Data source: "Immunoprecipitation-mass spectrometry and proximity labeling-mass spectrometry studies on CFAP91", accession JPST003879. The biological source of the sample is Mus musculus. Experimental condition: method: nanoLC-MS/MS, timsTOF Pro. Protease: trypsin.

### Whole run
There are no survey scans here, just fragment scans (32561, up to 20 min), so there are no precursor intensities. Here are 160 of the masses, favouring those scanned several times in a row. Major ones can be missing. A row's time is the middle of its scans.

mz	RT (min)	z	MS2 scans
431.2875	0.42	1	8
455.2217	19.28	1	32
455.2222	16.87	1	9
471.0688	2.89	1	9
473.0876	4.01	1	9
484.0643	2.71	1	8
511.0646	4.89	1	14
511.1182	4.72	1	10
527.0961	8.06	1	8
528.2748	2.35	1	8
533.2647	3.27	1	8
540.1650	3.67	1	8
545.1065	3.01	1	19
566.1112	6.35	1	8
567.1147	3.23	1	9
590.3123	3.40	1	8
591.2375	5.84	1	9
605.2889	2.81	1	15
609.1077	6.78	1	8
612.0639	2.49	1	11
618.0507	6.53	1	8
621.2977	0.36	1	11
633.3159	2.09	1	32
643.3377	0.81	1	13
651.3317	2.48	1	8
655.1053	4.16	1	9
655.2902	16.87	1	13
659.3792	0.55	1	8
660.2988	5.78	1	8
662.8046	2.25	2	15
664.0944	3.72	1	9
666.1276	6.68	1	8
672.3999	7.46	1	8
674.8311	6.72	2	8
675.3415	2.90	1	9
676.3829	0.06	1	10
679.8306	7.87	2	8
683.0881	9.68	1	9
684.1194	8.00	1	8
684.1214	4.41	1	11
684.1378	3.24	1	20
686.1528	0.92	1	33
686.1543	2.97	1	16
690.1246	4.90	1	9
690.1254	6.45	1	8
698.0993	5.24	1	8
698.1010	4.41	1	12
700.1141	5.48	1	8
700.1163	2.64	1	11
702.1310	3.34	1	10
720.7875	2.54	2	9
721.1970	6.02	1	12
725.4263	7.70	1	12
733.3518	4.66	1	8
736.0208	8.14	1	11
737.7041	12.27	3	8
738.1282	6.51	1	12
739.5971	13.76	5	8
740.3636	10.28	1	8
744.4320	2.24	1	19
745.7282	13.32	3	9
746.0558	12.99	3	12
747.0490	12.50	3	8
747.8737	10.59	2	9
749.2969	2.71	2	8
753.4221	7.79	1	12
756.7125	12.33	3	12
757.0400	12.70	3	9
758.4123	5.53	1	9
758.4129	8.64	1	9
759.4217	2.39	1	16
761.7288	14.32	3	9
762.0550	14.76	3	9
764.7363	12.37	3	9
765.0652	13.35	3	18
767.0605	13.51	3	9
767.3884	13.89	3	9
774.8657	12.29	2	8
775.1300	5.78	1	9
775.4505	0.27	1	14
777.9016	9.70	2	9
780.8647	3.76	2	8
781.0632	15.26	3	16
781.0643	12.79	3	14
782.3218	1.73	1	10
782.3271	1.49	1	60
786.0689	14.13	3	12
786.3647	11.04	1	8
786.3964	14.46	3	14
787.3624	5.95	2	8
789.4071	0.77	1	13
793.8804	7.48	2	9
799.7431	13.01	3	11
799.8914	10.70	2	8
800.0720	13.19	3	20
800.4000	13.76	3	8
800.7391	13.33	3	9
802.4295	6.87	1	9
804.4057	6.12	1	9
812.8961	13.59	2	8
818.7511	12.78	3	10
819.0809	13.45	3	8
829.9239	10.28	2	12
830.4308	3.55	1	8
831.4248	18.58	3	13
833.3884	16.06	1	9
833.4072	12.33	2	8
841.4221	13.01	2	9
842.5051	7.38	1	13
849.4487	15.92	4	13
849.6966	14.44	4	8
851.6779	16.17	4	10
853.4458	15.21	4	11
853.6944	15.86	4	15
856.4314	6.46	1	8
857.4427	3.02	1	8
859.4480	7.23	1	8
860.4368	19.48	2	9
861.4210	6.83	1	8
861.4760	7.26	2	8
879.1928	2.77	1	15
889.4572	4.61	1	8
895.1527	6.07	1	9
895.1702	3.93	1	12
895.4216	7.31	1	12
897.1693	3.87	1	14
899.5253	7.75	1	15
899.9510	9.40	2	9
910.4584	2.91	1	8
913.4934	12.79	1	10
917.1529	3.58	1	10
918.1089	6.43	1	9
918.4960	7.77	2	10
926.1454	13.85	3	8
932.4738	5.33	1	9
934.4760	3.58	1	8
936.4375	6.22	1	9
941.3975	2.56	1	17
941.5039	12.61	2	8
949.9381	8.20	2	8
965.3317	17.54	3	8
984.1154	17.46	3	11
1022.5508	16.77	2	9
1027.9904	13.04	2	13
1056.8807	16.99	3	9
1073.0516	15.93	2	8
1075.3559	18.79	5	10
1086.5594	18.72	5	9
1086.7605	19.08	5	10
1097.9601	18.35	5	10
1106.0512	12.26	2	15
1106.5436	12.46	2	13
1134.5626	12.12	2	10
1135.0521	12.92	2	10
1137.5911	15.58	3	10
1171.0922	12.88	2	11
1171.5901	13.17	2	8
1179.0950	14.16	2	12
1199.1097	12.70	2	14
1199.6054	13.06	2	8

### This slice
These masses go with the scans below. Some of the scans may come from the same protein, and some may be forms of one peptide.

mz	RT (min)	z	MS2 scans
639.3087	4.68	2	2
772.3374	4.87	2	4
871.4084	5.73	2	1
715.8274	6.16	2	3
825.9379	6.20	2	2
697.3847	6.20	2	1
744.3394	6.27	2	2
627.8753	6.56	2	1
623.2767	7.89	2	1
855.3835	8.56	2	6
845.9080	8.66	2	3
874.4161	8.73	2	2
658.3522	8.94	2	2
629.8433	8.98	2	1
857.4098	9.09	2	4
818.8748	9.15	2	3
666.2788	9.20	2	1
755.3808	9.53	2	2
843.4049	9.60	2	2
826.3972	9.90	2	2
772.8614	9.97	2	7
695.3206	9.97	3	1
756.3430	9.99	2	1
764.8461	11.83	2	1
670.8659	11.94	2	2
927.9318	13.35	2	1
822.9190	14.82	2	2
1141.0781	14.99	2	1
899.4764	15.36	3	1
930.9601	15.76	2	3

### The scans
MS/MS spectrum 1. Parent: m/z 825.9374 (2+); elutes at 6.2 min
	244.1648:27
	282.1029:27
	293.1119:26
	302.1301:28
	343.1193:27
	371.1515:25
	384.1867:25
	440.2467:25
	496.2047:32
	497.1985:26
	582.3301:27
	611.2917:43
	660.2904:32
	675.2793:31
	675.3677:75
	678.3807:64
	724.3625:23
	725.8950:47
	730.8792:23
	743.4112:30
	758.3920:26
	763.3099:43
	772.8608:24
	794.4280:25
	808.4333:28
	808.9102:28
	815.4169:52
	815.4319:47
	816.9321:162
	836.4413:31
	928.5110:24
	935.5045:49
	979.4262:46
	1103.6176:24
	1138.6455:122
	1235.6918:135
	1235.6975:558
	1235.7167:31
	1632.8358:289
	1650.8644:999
Fragment annotation:
244.1648 y2 +PK
815.4319 y6
928.5110 y7 +I
1138.6455 y9 +PI
1235.6975 y10 +P
675.3677 y11(2+) +N
725.8950 y12(2+) +T
302.1301 b3 +EAT
836.4413 b8
496.2047 b5-NH3
816.9321 p-H2O(2+)
1650.8644 p
384.1867 int ATNP
Peptide call: EATNPPIIQE[+57.0215]EKPK (confidence 0.30); alternatively EATNPPIIQEE[+57.0215]KPK (confidence 0.30); alternatively EATNPPIIQEEK[+57.0215]PK (confidence 0.15); alternatively something else (confidence 0.25)
Source protein: Protein disulfide-isomerase A3 (Pdia3, P27773), if the peptide is right

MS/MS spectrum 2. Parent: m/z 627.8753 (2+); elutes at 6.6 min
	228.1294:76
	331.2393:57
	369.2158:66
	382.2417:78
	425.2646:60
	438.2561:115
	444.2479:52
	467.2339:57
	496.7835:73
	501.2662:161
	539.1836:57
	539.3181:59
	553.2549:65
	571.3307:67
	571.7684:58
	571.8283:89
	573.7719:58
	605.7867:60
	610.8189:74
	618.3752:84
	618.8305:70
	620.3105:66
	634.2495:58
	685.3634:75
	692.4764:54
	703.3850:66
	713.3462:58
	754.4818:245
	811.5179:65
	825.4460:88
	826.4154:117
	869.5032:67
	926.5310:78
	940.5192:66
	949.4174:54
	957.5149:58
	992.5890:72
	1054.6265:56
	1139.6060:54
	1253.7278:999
Fragment annotation:
754.4818 y7
926.5310 y8 +D[+57.0215]
1054.6265 y9 +K
571.3307 y10(2+) +S
501.2662 b4
825.4460 b7 +PNI
571.8283 y10(2+) 13C
Peptide call: LSKD[+57.0215]PNIVIAK (confidence 0.50); alternatively LSK[+57.0215]DPNIVIAK (confidence 0.20); alternatively something else (confidence 0.30)
Source protein: Protein disulfide-isomerase A3 (Pdia3, P27773), if the peptide is right

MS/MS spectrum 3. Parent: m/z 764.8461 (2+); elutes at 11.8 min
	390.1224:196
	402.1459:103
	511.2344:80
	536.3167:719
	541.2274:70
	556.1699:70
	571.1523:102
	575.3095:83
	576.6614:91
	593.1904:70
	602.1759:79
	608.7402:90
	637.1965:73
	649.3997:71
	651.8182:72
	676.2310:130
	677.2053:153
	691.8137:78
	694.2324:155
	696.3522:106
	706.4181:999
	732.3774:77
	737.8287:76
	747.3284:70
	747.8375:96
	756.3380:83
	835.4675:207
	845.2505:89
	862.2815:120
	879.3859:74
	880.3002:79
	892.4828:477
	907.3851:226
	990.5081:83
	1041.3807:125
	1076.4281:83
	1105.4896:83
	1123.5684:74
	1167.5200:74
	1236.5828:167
Fragment annotation:
536.3167 y4
649.3997 y5 +I
706.4181 y6 +G
835.4675 y7 +E
892.4828 y8 +G
1236.5828 y11 +DDN
694.2324 b6
880.3002 b8 +EG
691.8137 y12-NH3(2+)
390.1224 b3-H2O
676.2310 b6-H2O
677.2053 b6-NH3
862.2815 b8-H2O
1076.4281 b10-H2O
756.3380 p-NH3(2+)
Peptide call: EYDDNGEGITIFR (confidence 0.99)
Source protein: Protein disulfide-isomerase A3 (Pdia3, P27773)

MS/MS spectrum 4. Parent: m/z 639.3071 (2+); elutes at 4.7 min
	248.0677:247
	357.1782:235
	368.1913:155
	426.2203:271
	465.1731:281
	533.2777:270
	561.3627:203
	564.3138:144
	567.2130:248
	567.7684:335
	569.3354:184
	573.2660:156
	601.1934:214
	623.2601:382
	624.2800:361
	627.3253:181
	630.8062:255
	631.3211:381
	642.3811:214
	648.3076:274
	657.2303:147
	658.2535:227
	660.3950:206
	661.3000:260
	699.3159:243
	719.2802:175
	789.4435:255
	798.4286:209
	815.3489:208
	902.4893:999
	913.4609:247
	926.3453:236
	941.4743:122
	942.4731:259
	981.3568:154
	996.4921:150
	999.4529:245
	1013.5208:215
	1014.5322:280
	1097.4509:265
Fragment annotation:
660.3950 y6
902.4893 y8 +NQ
248.0677 b2 +C[+57.0215]S
719.2802 b6
642.3811 y6-H2O
1013.5208 y9-NH3
601.1934 b5-NH3
815.3489 b7-NH3
630.8062 p-NH3(2+)
Peptide call: C[+57.0215]SQNQTLEAVK (confidence 0.90)
Source protein: Predicted gene 28510 (Gm28510, A0A087WP28)

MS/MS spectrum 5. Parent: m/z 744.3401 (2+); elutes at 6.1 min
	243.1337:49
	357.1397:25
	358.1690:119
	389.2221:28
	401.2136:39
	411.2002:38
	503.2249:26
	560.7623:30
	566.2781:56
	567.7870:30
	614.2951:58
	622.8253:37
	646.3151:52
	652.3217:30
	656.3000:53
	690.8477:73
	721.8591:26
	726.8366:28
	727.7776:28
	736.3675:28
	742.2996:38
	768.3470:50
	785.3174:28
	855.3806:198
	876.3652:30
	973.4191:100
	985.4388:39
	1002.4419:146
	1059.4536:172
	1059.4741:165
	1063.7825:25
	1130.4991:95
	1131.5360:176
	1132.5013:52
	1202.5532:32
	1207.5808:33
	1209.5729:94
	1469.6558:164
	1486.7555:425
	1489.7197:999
Fragment annotation:
768.3470 y6
855.3806 y7 +S
1002.4419 y8 +F
1059.4741 y9 +G
1130.4991 y10 +A
358.1690 b4
656.3000 y12-H2O(2+)
411.2002 b5-H2O
Peptide call: TGQAAGFSYTD[+57.0215]ANK (confidence 0.35); alternatively something else (confidence 0.65)
Source protein: Cytochrome c, somatic (Cycs, P62897), if the peptide is right

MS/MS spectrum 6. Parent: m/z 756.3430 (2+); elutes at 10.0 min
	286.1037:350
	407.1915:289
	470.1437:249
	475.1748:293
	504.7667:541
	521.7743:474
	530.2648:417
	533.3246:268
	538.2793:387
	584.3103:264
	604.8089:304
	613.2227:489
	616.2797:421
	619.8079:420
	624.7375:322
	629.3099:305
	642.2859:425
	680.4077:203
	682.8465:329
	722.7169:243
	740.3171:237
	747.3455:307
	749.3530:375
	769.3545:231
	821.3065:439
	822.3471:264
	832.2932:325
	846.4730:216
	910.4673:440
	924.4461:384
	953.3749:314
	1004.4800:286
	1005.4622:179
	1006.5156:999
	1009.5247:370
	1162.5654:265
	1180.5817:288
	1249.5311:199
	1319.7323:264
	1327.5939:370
Fragment annotation:
533.3246 y5
1006.5156 y9
1180.5817 y11 +SS
832.2932 b8
538.2793 y10-H2O(2+)
1162.5654 y11-H2O
747.3455 p-H2O(2+)
Peptide call: DSESSPNDFSVSLK (confidence 0.90)
Source protein: SH2/SH3 adapter protein Nck1 (Nck1, Q99M51)

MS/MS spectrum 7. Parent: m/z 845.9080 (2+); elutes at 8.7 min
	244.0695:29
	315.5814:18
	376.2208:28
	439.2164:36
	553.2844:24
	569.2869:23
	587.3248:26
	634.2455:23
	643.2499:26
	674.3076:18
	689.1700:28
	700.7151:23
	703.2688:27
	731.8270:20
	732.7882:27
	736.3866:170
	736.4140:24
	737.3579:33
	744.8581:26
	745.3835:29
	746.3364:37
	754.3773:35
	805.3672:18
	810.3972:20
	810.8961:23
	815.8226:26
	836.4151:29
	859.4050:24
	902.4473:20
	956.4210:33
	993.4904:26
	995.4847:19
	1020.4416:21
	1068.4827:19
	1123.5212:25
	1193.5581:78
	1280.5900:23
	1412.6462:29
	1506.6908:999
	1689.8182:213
Fragment annotation:
439.2164 y3 +YEK
736.3866 y6 +PSL
993.4904 y8 +EQ
1193.5581 y10 +AE
1280.5900 y11 +S
1506.6908 y13 +PE
810.3972 y14(2+) +L
569.2869 b6
744.8581 y13-H2O(2+)
643.2499 int PESAEE
810.8961 y14(2+) 13C
Peptide call: ALPESAEEQPSLYEK (confidence 0.99)
Source protein: Novel acetylcholine receptor chaperone (Tmem35a, Q9D328)

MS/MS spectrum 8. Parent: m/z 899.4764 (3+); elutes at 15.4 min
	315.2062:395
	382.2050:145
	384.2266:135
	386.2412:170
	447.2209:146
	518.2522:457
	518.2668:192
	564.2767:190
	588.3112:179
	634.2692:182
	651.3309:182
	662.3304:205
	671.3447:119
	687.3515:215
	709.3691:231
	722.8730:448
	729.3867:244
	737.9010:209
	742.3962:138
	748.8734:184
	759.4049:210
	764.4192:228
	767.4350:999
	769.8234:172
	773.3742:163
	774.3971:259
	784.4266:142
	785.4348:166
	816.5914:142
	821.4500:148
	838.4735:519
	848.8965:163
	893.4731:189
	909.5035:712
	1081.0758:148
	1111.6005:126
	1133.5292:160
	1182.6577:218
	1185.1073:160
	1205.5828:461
Fragment annotation:
315.2062 y3 +PAK
386.2412 y4 +A
767.4350 y9
384.2266 y9(2+)
838.4735 y10 +A
909.5035 y11 +A
1111.6005 y13 +TT
1182.6577 y14 +A
518.2668 b5
773.3742 b8 +PSA
821.4500 y10-NH3
737.9010 y18-H2O(2+)
1081.0758 y26-H2O(2+)
893.4731 p-H2O(3+)
382.2050 int PAAAA
447.2209 int FLAD
Peptide call: AFLADPSAFAAAAPAAAATTAAPAAAAAPAK (confidence 0.90)
Source protein: Large ribosomal subunit protein uL10 (Rplp0, P14869)

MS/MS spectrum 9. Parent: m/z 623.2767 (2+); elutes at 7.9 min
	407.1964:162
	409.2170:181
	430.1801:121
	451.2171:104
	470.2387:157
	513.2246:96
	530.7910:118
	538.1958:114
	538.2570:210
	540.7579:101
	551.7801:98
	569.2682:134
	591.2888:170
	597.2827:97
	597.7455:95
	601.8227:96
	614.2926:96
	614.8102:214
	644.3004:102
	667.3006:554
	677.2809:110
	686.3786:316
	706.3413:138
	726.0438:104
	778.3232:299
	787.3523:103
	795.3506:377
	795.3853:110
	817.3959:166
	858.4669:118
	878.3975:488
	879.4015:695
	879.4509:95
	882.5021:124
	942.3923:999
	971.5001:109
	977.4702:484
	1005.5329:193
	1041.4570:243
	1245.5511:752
Fragment annotation:
409.2170 y3 +FSR
538.2570 y4 +E
667.3006 y5 +E
795.3506 y6 +Q
942.3923 y7 +M[+15.9949]
1041.4570 y8 +V
778.3232 y6-NH3
878.3975 y7-CH4SO
644.3004 b5-CH4SO
1245.5511 p
Peptide call: [+57.0215]-FVM[+15.9949]QEEFSR (confidence 0.85); alternatively something else (confidence 0.15)
Source protein: Protein disulfide-isomerase A3 (Pdia3, P27773)

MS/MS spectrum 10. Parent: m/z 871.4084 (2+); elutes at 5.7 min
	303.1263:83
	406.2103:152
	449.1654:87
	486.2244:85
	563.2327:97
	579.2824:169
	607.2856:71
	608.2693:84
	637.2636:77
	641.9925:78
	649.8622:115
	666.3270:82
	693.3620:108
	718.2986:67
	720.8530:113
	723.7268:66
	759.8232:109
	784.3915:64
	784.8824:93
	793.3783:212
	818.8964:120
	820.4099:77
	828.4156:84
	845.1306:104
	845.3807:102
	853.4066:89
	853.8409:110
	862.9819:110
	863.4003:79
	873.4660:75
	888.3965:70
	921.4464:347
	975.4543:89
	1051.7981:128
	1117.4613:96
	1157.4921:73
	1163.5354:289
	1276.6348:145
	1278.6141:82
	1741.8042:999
Fragment annotation:
406.2103 y3 +VC[+57.0215]K
793.3783 y7
921.4464 y8 +Q
1163.5354 y10 +NQ
1276.6348 y11 +L
784.3915 y13(2+) +QY
303.1263 b3 +SSQ
579.2824 b5 +YL
818.8964 y14-H2O(2+)
449.1654 b4-NH3
1741.8042 p
Peptide call: SSQYLNQQQTASVC[+57.0215]K (confidence 0.99)
Source protein: Poly(ADP-ribose) glycohydrolase (Parg, O88622)

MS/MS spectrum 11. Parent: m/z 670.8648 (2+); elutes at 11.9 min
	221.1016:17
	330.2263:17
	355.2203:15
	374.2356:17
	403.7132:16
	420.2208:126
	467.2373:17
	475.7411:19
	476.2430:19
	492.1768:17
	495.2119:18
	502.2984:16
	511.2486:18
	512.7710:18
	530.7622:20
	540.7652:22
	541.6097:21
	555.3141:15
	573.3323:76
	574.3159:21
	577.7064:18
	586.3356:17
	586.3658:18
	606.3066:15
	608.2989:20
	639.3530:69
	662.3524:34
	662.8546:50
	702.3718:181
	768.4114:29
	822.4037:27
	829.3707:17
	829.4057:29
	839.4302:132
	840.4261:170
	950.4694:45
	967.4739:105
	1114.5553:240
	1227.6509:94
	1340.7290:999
Fragment annotation:
573.3323 y5
702.3718 y6 +E
839.4302 y7 +H
420.2208 y7(2+)
967.4739 y8 +Q
1114.5553 y9 +F
1227.6509 y10 +L
374.2356 b3 +LLF
502.2984 b4 +Q
639.3530 b5 +H
768.4114 b6 +E
555.3141 y5-H2O
822.4037 y7-NH3
950.4694 y8-NH3
475.7411 y8-NH3(2+)
662.3524 p-NH3(2+)
1340.7290 p
476.2430 y8-NH3(2+) 13C
662.8546 p-NH3(2+) 13C
Peptide call: LLFQHEDLIGR (confidence 0.99)
Source protein: Piwi-like protein 1 (Piwil1, Q9JMB7)

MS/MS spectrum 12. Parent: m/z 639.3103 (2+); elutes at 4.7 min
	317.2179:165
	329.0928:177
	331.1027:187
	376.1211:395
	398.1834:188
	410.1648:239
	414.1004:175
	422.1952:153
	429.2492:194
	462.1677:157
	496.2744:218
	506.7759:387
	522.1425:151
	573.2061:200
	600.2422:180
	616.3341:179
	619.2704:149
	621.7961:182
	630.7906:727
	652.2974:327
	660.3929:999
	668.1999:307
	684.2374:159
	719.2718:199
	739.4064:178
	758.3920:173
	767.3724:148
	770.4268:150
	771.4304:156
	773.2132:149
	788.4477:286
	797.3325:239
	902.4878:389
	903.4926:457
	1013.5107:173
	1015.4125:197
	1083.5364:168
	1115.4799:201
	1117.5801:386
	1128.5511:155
Same precursor as scan 4 and at about the same time. Recurring here: scan 4's b6, y6 and y8.
Fragment annotation:
317.2179 y3 +AVK
660.3929 y6 +TLE
788.4477 y7 +Q
902.4878 y8 +N
1117.5801 y10 +SQ
376.1211 b3 +C[+57.0215]SQ
719.2718 b6 +NQT
770.4268 y7-H2O
771.4304 y7-NH3
1013.5107 y9-NH3
506.7759 y9-H2O(2+)
1015.4125 b9-NH3
630.7906 p-NH3(2+)
Peptide call: C[+57.0215]SQNQTLEAVK (confidence 0.99)
Source protein: Predicted gene 28510 (Gm28510, A0A087WP28)

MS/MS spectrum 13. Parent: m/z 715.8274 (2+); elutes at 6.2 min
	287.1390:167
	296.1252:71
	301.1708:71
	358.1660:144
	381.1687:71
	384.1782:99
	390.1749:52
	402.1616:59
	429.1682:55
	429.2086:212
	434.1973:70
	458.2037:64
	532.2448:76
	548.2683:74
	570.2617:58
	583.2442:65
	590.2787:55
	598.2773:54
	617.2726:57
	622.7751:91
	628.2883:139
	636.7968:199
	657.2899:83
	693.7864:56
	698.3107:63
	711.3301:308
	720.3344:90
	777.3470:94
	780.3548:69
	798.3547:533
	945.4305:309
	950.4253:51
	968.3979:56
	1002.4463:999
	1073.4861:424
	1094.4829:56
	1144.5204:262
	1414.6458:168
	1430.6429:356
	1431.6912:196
Fragment annotation:
548.2683 y5
711.3301 y6 +Y
798.3547 y7 +S
945.4305 y8 +F
1002.4463 y9 +G
1073.4861 y10 +A
1144.5204 y11 +A
636.7968 y12(2+) +Q
287.1390 b3 +TGQ
358.1660 b4 +A
429.2086 b5 +A
720.3344 b8 +GFS
780.3548 y7-H2O
628.2883 y12-NH3(2+)
402.1616 int TDAN
Peptide call: TGQAAGFSYTDANK (confidence 0.99)
Source protein: Cytochrome c, somatic (Cycs, P62897)

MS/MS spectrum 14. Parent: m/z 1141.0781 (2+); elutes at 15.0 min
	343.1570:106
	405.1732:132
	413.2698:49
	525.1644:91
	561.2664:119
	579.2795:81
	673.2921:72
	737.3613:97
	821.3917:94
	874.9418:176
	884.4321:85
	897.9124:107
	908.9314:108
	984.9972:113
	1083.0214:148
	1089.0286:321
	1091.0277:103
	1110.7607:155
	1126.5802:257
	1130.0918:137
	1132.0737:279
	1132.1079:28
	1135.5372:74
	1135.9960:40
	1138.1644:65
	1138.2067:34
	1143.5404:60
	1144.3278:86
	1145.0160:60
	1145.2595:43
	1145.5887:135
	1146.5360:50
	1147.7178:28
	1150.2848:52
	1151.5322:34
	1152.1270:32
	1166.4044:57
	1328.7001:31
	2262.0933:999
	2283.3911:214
Fragment annotation: no assignments
Peptide call: no reliable match

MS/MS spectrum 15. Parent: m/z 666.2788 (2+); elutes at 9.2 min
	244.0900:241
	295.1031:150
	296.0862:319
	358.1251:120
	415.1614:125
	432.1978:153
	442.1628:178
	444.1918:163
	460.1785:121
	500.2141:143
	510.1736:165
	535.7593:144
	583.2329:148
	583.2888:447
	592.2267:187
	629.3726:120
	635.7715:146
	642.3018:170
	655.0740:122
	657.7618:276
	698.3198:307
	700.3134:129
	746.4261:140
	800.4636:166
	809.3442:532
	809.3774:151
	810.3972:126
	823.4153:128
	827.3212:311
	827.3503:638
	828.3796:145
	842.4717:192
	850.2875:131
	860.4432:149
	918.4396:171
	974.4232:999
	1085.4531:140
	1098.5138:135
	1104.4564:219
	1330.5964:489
Fragment annotation:
583.2888 y4
698.3198 y5 +D
827.3503 y6 +E
974.4232 y7 +F
809.3442 y6-H2O
1085.4531 y8-H2O
657.7618 p-NH3(2+)
Peptide call: [+57.0215]-GNEFEDYC[+57.0215]LK (confidence 0.35); alternatively something else (confidence 0.65)
Source protein: Probable ATP-dependent RNA helicase DDX6 (Ddx6, P54823), if the peptide is right

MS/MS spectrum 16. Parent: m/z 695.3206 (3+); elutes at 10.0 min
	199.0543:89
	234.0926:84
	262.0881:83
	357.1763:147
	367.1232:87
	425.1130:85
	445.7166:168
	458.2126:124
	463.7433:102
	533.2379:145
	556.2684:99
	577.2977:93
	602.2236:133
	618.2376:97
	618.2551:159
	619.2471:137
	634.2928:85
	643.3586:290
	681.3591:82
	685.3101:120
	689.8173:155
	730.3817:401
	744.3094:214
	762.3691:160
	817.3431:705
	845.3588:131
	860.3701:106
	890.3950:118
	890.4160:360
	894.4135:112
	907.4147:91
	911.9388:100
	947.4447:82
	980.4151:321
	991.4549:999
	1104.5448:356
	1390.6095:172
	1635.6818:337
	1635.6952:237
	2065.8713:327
Fragment annotation:
643.3586 y5
730.3817 y6 +S
890.4160 y7 +C[+57.0215]
445.7166 y7(2+)
991.4549 y8 +T
1104.5448 y9 +I
762.3691 y13(2+)
911.9388 y16(2+) +ADL
262.0881 b2 +C[+57.0215]T
618.2551 b6
817.3431 b8 +AQ
980.4151 b9 +Y
689.8173 y11-NH3(2+)
234.0926 a2
357.1763 int ADLG
Peptide call: C[+57.0215]TADLGAQYITC[+57.0215]SPHYVK (confidence 0.99)
Source protein: Renalase (Rnls, A7RDN6)

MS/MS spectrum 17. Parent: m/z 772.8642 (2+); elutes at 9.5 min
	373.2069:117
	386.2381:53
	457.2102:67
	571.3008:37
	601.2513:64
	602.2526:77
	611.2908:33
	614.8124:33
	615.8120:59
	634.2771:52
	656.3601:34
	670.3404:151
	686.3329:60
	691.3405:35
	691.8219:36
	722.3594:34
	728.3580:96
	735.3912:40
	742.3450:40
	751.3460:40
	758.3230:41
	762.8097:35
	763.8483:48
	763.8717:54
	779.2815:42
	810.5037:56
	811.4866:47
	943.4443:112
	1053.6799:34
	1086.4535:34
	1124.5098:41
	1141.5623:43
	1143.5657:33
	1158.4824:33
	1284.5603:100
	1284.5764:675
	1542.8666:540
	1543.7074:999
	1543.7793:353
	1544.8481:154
Fragment annotation:
457.2102 y3 +M[+15.9949]YK
1284.5764 y11
634.2771 y11-NH3(2+)
763.8717 p-H2O(2+)
Peptide call: LFPTDSQEAVM[+15.9949]YK (confidence 0.60); alternatively something else (confidence 0.40)
Source protein: Protein disulfide-isomerase-like protein of the testis (Pdilt, Q9DAN1), if the peptide is right

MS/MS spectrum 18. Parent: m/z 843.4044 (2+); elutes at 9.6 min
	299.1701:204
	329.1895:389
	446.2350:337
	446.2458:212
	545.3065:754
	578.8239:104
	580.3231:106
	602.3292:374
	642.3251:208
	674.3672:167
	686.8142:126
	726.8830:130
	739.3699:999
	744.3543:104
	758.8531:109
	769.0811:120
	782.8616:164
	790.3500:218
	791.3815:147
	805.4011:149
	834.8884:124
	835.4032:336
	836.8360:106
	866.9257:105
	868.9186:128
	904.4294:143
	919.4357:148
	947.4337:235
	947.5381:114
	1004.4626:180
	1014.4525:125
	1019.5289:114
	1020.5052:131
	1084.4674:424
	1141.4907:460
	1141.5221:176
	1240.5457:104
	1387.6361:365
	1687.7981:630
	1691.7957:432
Fragment annotation: no assignments
Peptide call: no confident match

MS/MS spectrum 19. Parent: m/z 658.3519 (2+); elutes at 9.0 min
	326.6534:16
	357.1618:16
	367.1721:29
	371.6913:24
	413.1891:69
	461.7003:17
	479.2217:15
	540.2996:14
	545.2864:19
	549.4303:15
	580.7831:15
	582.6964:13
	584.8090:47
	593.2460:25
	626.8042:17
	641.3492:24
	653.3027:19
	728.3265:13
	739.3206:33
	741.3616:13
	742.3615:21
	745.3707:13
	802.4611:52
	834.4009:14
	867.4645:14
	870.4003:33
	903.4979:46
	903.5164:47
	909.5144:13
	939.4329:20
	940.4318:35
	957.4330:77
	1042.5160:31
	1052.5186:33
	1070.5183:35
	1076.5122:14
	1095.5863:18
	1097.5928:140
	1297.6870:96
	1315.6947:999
Fragment annotation:
802.4611 y7
903.5164 y8 +T
1097.5928 y9 +H[+57.0215]
584.8090 y10(2+) +A
413.1891 b3 +FAH[+57.0215]
741.3616 b6 +TNI
870.4003 b7 +E
957.4330 b8 +S
479.2217 b8(2+)
1070.5183 b9 +L
939.4329 b8-H2O
1052.5186 b9-H2O
1042.5160 a9
1315.6947 p
367.1721 int AH[+57.0215]T
Peptide call: FAH[+57.0215]TNIESLVK (confidence 0.90)
Source protein: Protein disulfide-isomerase A3 (Pdia3, P27773)

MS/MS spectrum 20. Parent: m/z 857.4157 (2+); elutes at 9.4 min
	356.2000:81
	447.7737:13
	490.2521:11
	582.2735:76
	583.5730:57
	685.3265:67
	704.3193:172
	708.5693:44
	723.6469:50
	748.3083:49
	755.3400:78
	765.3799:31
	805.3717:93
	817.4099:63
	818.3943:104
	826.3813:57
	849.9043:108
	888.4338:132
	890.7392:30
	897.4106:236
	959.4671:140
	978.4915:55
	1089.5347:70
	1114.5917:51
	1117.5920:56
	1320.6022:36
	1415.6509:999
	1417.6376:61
Fragment annotation:
704.3193 y6
817.4099 y7 +L
888.4338 y8 +A
959.4671 y9 +A
1415.6509 y14
755.3400 b8
826.3813 b9 +A
897.4106 b10 +A
1089.5347 b12-H2O
Peptide call: ANLPC[+57.0215]AGAAALPTDSER (confidence 0.90)
Source protein: Cysteine protease ATG4B (Atg4b, Q8BGE6)

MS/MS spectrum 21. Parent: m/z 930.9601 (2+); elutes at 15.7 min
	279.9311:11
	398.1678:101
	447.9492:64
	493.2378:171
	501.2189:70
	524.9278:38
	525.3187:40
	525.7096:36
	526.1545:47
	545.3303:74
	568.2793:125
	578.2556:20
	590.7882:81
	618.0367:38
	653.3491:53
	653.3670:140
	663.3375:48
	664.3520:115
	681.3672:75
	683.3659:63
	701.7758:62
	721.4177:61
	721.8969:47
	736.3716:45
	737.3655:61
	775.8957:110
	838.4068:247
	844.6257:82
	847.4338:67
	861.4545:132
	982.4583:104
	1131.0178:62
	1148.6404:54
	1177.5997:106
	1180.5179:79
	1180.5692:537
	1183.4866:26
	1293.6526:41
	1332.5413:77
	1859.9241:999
Fragment annotation:
737.3655 y6
838.4068 y7 +T
982.4583 y9 +GS
1180.5692 y11 +PT
590.7882 y11(2+)
1293.6526 y12 +L
775.8957 y15(2+) +SLG
398.1678 b3 +YFS
568.2793 b5 +LG
681.3672 b6 +L
493.2378 b4-H2O
663.3375 b6-H2O
861.4545 b8-H2O
653.3670 a6
Peptide call: YFSLGLPTGSTPLGC[+57.0215]YK (confidence 0.90)
Source protein: Glucosamine-6-phosphate deaminase 2 (Gnpda2, Q9CRC9)

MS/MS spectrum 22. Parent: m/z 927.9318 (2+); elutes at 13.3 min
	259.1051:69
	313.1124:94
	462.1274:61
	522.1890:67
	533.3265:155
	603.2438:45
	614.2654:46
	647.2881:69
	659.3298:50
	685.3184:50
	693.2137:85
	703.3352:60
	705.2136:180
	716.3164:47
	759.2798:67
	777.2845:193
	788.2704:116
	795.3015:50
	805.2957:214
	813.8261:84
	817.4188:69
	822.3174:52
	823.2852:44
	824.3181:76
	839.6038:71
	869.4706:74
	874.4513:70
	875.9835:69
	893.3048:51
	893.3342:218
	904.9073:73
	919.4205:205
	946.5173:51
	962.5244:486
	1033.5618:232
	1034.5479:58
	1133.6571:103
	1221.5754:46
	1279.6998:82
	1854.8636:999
Fragment annotation:
533.3265 y5
962.5244 y9
1033.5618 y10 +A
1279.6998 y12 +FV
462.1274 b4
893.3342 b8
919.4205 p-NH3(2+)
1854.8636 p
Peptide call: EGDC[+57.0215]NFVAPQGFSSVIK (confidence 0.90)
Source protein: Renalase (Rnls, A7RDN6)

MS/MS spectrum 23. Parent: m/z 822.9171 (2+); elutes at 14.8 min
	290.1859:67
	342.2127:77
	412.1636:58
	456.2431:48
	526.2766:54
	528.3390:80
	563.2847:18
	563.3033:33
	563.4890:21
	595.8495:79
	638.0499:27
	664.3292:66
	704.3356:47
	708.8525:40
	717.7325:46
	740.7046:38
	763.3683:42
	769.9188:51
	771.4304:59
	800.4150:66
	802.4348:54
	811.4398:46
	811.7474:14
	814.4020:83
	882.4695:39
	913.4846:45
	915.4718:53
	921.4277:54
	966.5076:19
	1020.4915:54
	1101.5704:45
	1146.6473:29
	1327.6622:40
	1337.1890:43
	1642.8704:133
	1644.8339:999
Fragment annotation:
526.2766 y4
811.4398 y7 +SVV
882.4695 y8 +A
563.3033 y10(2+) +KD
1327.6622 y12 +SD
664.3292 y12(2+)
763.3683 b6
921.4277 b8 +AS
1020.4915 b9 +V
1101.5704 b10-H2O
290.1859 a2
814.4020 p-NH3(2+)
1644.8339 p
Peptide call: [+57.0215]-FISDKDASVVGFFR (confidence 0.65); alternatively something else (confidence 0.35)
Source protein: Protein disulfide-isomerase A3 (Pdia3, P27773), if the peptide is right

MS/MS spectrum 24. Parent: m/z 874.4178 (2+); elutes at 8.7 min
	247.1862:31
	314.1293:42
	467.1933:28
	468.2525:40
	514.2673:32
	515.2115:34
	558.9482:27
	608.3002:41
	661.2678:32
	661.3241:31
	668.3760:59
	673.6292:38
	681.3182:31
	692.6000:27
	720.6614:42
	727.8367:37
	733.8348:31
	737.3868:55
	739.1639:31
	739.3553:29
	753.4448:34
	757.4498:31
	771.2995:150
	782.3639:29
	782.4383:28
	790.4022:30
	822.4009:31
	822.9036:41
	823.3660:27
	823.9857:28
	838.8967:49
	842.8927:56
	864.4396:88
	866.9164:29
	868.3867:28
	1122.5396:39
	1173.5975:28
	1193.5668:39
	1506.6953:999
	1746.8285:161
Fragment annotation:
864.4396 y7
1122.5396 y9 +EE
1193.5668 y10 +A
1506.6953 y13 +PES
468.2525 b4
608.3002 b6-H2O
Peptide call: [+57.0215]-ALPESAEEQPSLYEK (confidence 0.30); alternatively ALPE[+57.0215]SAEEQPSLYEK (confidence 0.10); alternatively something else (confidence 0.60)
Source protein: Novel acetylcholine receptor chaperone (Tmem35a, Q9D328), if the peptide is right

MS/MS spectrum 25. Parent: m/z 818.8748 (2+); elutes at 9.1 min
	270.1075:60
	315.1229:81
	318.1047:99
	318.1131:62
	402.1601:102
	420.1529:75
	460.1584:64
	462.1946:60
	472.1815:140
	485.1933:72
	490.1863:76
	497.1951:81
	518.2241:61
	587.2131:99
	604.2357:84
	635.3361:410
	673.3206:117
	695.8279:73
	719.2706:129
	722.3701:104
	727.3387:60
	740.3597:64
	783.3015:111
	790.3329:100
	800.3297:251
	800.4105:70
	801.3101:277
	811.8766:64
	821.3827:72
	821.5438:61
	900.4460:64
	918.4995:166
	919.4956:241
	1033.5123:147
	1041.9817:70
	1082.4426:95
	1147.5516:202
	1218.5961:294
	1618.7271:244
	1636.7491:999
Fragment annotation:
635.3361 y5
722.3701 y6 +S
918.4995 y8 +VP
1033.5123 y9 +D
1147.5516 y10 +N
1218.5961 y11 +A
318.1131 b3 +MDA
604.2357 b6 +TAN
719.2706 b7 +D
472.1815 b5-H2O
587.2131 b6-NH3
800.3297 b8-H2O
801.3101 b8-NH3
1082.4426 b11-NH3
1636.7491 p
402.1601 int TAND
673.3206 int PSPYEV
Peptide call: MDATANDVPSPYEVK (confidence 0.99)
Source protein: Protein disulfide-isomerase A3 (Pdia3, P27773)

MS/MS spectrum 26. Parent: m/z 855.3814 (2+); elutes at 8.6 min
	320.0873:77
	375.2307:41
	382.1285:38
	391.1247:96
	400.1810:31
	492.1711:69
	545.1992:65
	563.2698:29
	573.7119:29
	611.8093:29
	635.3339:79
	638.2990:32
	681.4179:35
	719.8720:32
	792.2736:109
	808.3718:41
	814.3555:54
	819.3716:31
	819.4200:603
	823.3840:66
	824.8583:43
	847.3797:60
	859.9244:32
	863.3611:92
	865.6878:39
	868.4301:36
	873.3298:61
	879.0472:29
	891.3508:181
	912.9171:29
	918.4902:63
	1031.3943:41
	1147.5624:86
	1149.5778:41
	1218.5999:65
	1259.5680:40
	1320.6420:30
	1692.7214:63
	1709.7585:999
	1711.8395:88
Compared with scan 25, the neutral mass is about 73.01 Da heavier. Recurring here: scan 25's y5, y8, y10 and y11. Moved by the same mass: that scan's b3 to 391.1247, b7 to 792.2736.
Fragment annotation:
375.2307 y3 +EVK
635.3339 y5 +PY
819.4200 y7 +PS
918.4902 y8 +V
1147.5624 y10 +ND
1218.5999 y11 +A
320.0873 b2 +[+57.0215]-M[+15.9949]D
391.1247 b3 +A
492.1711 b4 +T
792.2736 b7 +AND
891.3508 b8 +V
545.1992 b5-H2O
873.3298 b8-H2O
823.3840 p-CH4SO(2+)
1709.7585 p
400.1810 int ANDV
Peptide call: [+57.0215]-M[+15.9949]DATANDVPSPYEVK (confidence 0.70); alternatively M[+15.9949]D[+57.0215]ATANDVPSPYEVK (confidence 0.05); alternatively something else (confidence 0.25)
Source protein: Protein disulfide-isomerase A3 (Pdia3, P27773), if the peptide is right

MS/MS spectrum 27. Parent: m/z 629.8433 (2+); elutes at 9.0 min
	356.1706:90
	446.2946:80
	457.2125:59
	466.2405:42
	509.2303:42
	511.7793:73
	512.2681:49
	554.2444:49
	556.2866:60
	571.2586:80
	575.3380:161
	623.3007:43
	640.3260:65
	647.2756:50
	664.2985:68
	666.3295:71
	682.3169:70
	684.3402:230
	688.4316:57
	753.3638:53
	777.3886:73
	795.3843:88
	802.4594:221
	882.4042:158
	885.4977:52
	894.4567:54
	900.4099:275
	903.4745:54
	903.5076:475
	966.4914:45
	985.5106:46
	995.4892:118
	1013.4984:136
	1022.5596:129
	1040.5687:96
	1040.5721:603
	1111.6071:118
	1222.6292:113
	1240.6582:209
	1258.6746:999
Relative to scan 19, the neutral mass is about 57.02 Da lighter. Shared peaks include scan 19's y7 and y8. Moved by the same mass: scan 19's b3 to 356.1706, b6 to 684.3402, b8 to 900.4099, b9 to 1013.4984, y9 to 1040.5721.
Fragment annotation:
446.2946 y4
575.3380 y5 +E
688.4316 y6 +I
802.4594 y7 +N
903.5076 y8 +T
1040.5721 y9 +H
1111.6071 y10 +A
356.1706 b3 +FAH
457.2125 b4 +T
571.2586 b5 +N
684.3402 b6 +I
900.4099 b8 +ES
1013.4984 b9 +L
885.4977 y8-H2O
1022.5596 y9-H2O
511.7793 y9-H2O(2+)
512.2681 y9-NH3(2+)
666.3295 b6-H2O
795.3843 b7-H2O
882.4042 b8-H2O
995.4892 b9-H2O
985.5106 a9
1258.6746 p
466.2405 int HTNI
Peptide call: FAHTNIESLVK (confidence 0.99)
Source protein: Protein disulfide-isomerase A3 (Pdia3, P27773)

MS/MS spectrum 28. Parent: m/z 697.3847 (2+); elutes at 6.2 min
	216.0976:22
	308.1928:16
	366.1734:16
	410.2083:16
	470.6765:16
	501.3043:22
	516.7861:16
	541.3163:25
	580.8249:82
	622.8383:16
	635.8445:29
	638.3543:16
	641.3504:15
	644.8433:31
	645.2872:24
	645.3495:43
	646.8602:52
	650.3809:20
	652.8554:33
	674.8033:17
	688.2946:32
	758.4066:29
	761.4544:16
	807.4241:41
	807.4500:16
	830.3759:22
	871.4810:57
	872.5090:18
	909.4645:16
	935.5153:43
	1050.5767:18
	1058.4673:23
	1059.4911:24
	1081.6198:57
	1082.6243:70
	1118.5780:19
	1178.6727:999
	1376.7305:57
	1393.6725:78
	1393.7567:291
Fragment annotation:
501.3043 y4
758.4066 y6 +QE
871.4810 y7 +I
1081.6198 y9 +PI
541.3163 y9(2+)
1178.6727 y10 +P
646.8602 y11(2+) +N
216.0976 b2 +TN
410.2083 b4 +PP
638.3543 y11-NH3(2+)
1082.6243 y9 13C
Peptide call: TNPPIIQEEKPK (confidence 0.99)
Source protein: Protein disulfide-isomerase A3 (Pdia3, P27773)

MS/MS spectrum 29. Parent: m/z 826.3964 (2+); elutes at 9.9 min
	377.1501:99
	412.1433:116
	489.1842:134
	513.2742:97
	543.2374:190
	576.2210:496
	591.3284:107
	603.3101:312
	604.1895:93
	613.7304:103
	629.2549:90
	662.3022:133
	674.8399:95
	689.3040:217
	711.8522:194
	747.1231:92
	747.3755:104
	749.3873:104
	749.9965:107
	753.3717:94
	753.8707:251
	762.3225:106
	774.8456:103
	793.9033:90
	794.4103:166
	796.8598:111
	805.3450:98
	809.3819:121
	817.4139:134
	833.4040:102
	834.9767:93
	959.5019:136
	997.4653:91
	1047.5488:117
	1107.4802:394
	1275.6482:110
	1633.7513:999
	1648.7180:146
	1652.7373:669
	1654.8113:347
Fragment annotation: no assignments
Peptide call: no reliable match

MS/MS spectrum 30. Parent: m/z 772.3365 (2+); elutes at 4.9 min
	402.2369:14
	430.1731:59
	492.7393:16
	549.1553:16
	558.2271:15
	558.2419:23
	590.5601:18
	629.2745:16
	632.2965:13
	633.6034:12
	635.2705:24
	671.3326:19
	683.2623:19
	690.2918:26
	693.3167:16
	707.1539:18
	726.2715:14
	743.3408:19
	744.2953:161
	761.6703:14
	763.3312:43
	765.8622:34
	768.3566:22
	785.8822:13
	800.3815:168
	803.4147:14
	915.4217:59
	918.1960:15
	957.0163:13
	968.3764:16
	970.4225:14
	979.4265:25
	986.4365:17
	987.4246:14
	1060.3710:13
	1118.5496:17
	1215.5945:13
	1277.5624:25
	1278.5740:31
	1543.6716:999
Fragment annotation:
800.3815 y8
915.4217 y9 +D
629.2745 b6
744.2953 b7 +D
690.2918 b14-H2O(2+)
763.3312 p-H2O(2+)
Peptide call: DDLPSTDDSGSGLHK (confidence 0.60); alternatively something else (confidence 0.40)
Source protein: Zinc finger SWIM domain-containing protein 8 (Zswim8, Q3UHH1), if the peptide is right

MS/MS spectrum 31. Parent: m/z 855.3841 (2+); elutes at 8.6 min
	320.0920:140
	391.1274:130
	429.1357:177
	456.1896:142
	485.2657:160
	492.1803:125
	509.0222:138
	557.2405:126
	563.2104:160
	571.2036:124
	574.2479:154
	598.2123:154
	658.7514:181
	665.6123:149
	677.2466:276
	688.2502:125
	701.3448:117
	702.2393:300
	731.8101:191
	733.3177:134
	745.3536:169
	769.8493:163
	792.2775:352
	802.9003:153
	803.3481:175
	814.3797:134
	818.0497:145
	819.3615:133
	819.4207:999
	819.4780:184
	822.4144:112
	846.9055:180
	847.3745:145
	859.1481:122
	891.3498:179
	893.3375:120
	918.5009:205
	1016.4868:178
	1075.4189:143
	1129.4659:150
Relative to scan 25, the neutral mass is about 73.02 Da heavier. Shared peaks include scan 25's y8. Moved by the same mass: that scan's b3 to 391.1274, b6 to 677.2466, b7 to 792.2775.
Fragment annotation:
819.4207 y7
918.5009 y8 +V
320.0920 b2 +[+57.0215]-M[+15.9949]D
391.1274 b3 +A
492.1803 b4 +T
563.2104 b5 +A
677.2466 b6 +N
792.2775 b7 +D
891.3498 b8 +V
1075.4189 b10 +PS
1016.4868 y9-NH3
574.2479 int PSPYE
Peptide call: [+57.0215]-M[+15.9949]DATANDVPSPYEVK (confidence 0.75); alternatively something else (confidence 0.25)
Source protein: Protein disulfide-isomerase A3 (Pdia3, P27773), if the peptide is right

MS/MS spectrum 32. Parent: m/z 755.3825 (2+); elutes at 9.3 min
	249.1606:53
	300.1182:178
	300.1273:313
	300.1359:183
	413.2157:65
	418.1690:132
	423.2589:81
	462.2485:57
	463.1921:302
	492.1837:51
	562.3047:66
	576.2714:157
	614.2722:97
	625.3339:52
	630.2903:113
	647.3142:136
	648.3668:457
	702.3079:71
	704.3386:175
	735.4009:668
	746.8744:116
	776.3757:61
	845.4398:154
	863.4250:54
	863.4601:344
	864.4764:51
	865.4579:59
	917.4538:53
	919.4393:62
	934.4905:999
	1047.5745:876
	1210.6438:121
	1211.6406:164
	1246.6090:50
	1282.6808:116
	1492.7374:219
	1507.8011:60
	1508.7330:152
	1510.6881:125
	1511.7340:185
Fragment annotation:
423.2589 y3 +LYK
648.3668 y5 +PQ
735.4009 y6 +S
863.4601 y7 +Q
934.4905 y8 +A
1047.5745 y9 +L
1210.6438 y10 +Y
300.1273 b3 +NNA
463.1921 b4 +Y
576.2714 b5 +L
647.3142 b6 +A
845.4398 y7-H2O
630.2903 b6-NH3
746.8744 p-NH3(2+)
1211.6406 y10 13C
Peptide call: NNAYLAQSPQLYK (confidence 0.99)
Source protein: Aspartate--tRNA ligase, cytoplasmic (Dars1, Q922B2)

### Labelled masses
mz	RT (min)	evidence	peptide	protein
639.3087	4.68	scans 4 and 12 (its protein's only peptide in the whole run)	C[+57.0215]SQNQTLEAVK	Predicted gene 28510 (A0A087WP28) (rests on one peptide)
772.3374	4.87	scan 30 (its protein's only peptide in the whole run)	DDLPSTDDSGSGLHK (uncertain)	Zswim8, if the peptide is right (rests on one peptide)
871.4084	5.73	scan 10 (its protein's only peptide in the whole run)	SSQYLNQQQTASVC[+57.0215]K	Parg (rests on one peptide)
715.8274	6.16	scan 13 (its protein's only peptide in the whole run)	TGQAAGFSYTDANK	Cycs (rests on one peptide)
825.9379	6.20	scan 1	EATNPPIIQE[+57.0215]EKPK (only a guess)	Pdia3, if the peptide is right
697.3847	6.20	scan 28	TNPPIIQEEKPK	Pdia3
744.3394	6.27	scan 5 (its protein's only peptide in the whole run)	TGQAAGFSYTD[+57.0215]ANK (only a guess)	Cycs, if the peptide is right (rests on one peptide)
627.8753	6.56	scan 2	LSKD[+57.0215]PNIVIAK (uncertain)	Pdia3, if the peptide is right
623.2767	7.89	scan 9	[+57.0215]-FVM[+15.9949]QEEFSR	Pdia3
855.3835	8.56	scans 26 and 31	[+57.0215]-M[+15.9949]DATANDVPSPYEVK (uncertain)	Pdia3, if the peptide is right
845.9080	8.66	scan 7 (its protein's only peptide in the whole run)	ALPESAEEQPSLYEK	Tmem35a (rests on one peptide)
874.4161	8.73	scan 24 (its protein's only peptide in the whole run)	[+57.0215]-ALPESAEEQPSLYEK (only a guess)	Tmem35a, if the peptide is right (rests on one peptide)
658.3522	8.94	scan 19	FAH[+57.0215]TNIESLVK	Pdia3
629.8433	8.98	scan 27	FAHTNIESLVK	Pdia3
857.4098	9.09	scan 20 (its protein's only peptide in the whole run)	ANLPC[+57.0215]AGAAALPTDSER	Atg4b (rests on one peptide)
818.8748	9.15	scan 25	MDATANDVPSPYEVK	Pdia3
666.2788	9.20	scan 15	[+57.0215]-GNEFEDYC[+57.0215]LK (only a guess)	Ddx6, if the peptide is right
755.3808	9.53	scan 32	NNAYLAQSPQLYK	Dars1
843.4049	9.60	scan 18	unlabelled	-
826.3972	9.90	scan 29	unlabelled	-
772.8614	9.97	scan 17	LFPTDSQEAVM[+15.9949]YK (uncertain)	Pdilt, if the peptide is right
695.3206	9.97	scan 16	C[+57.0215]TADLGAQYITC[+57.0215]SPHYVK	Rnls
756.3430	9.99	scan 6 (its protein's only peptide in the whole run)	DSESSPNDFSVSLK	Nck1 (rests on one peptide)
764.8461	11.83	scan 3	EYDDNGEGITIFR	Pdia3
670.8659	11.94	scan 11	LLFQHEDLIGR	Piwil1
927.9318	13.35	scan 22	EGDC[+57.0215]NFVAPQGFSSVIK	Rnls
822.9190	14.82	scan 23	[+57.0215]-FISDKDASVVGFFR (uncertain)	Pdia3, if the peptide is right
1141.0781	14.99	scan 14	unlabelled	-
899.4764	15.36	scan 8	AFLADPSAFAAAAPAAAATTAAPAAAAAPAK	Rplp0
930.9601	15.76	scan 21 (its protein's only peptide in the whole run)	YFSLGLPTGSTPLGC[+57.0215]YK	Gnpda2 (rests on one peptide)

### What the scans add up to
- Scans 3, 9, 19, 25, 27 and 28: 5 peptides of Protein disulfide-isomerase A3 (Pdia3, P27773). These scans cover residues 184-207, 336-344, 434-448 and 485-496 of its 505 residues. Scans 1, 2, 23, 26 and 31 may belong here too.
- Scans 16 and 22: 2 peptides of Renalase (Rnls, A7RDN6). These scans cover residues 54-71 and 100-116 of its 342 residues.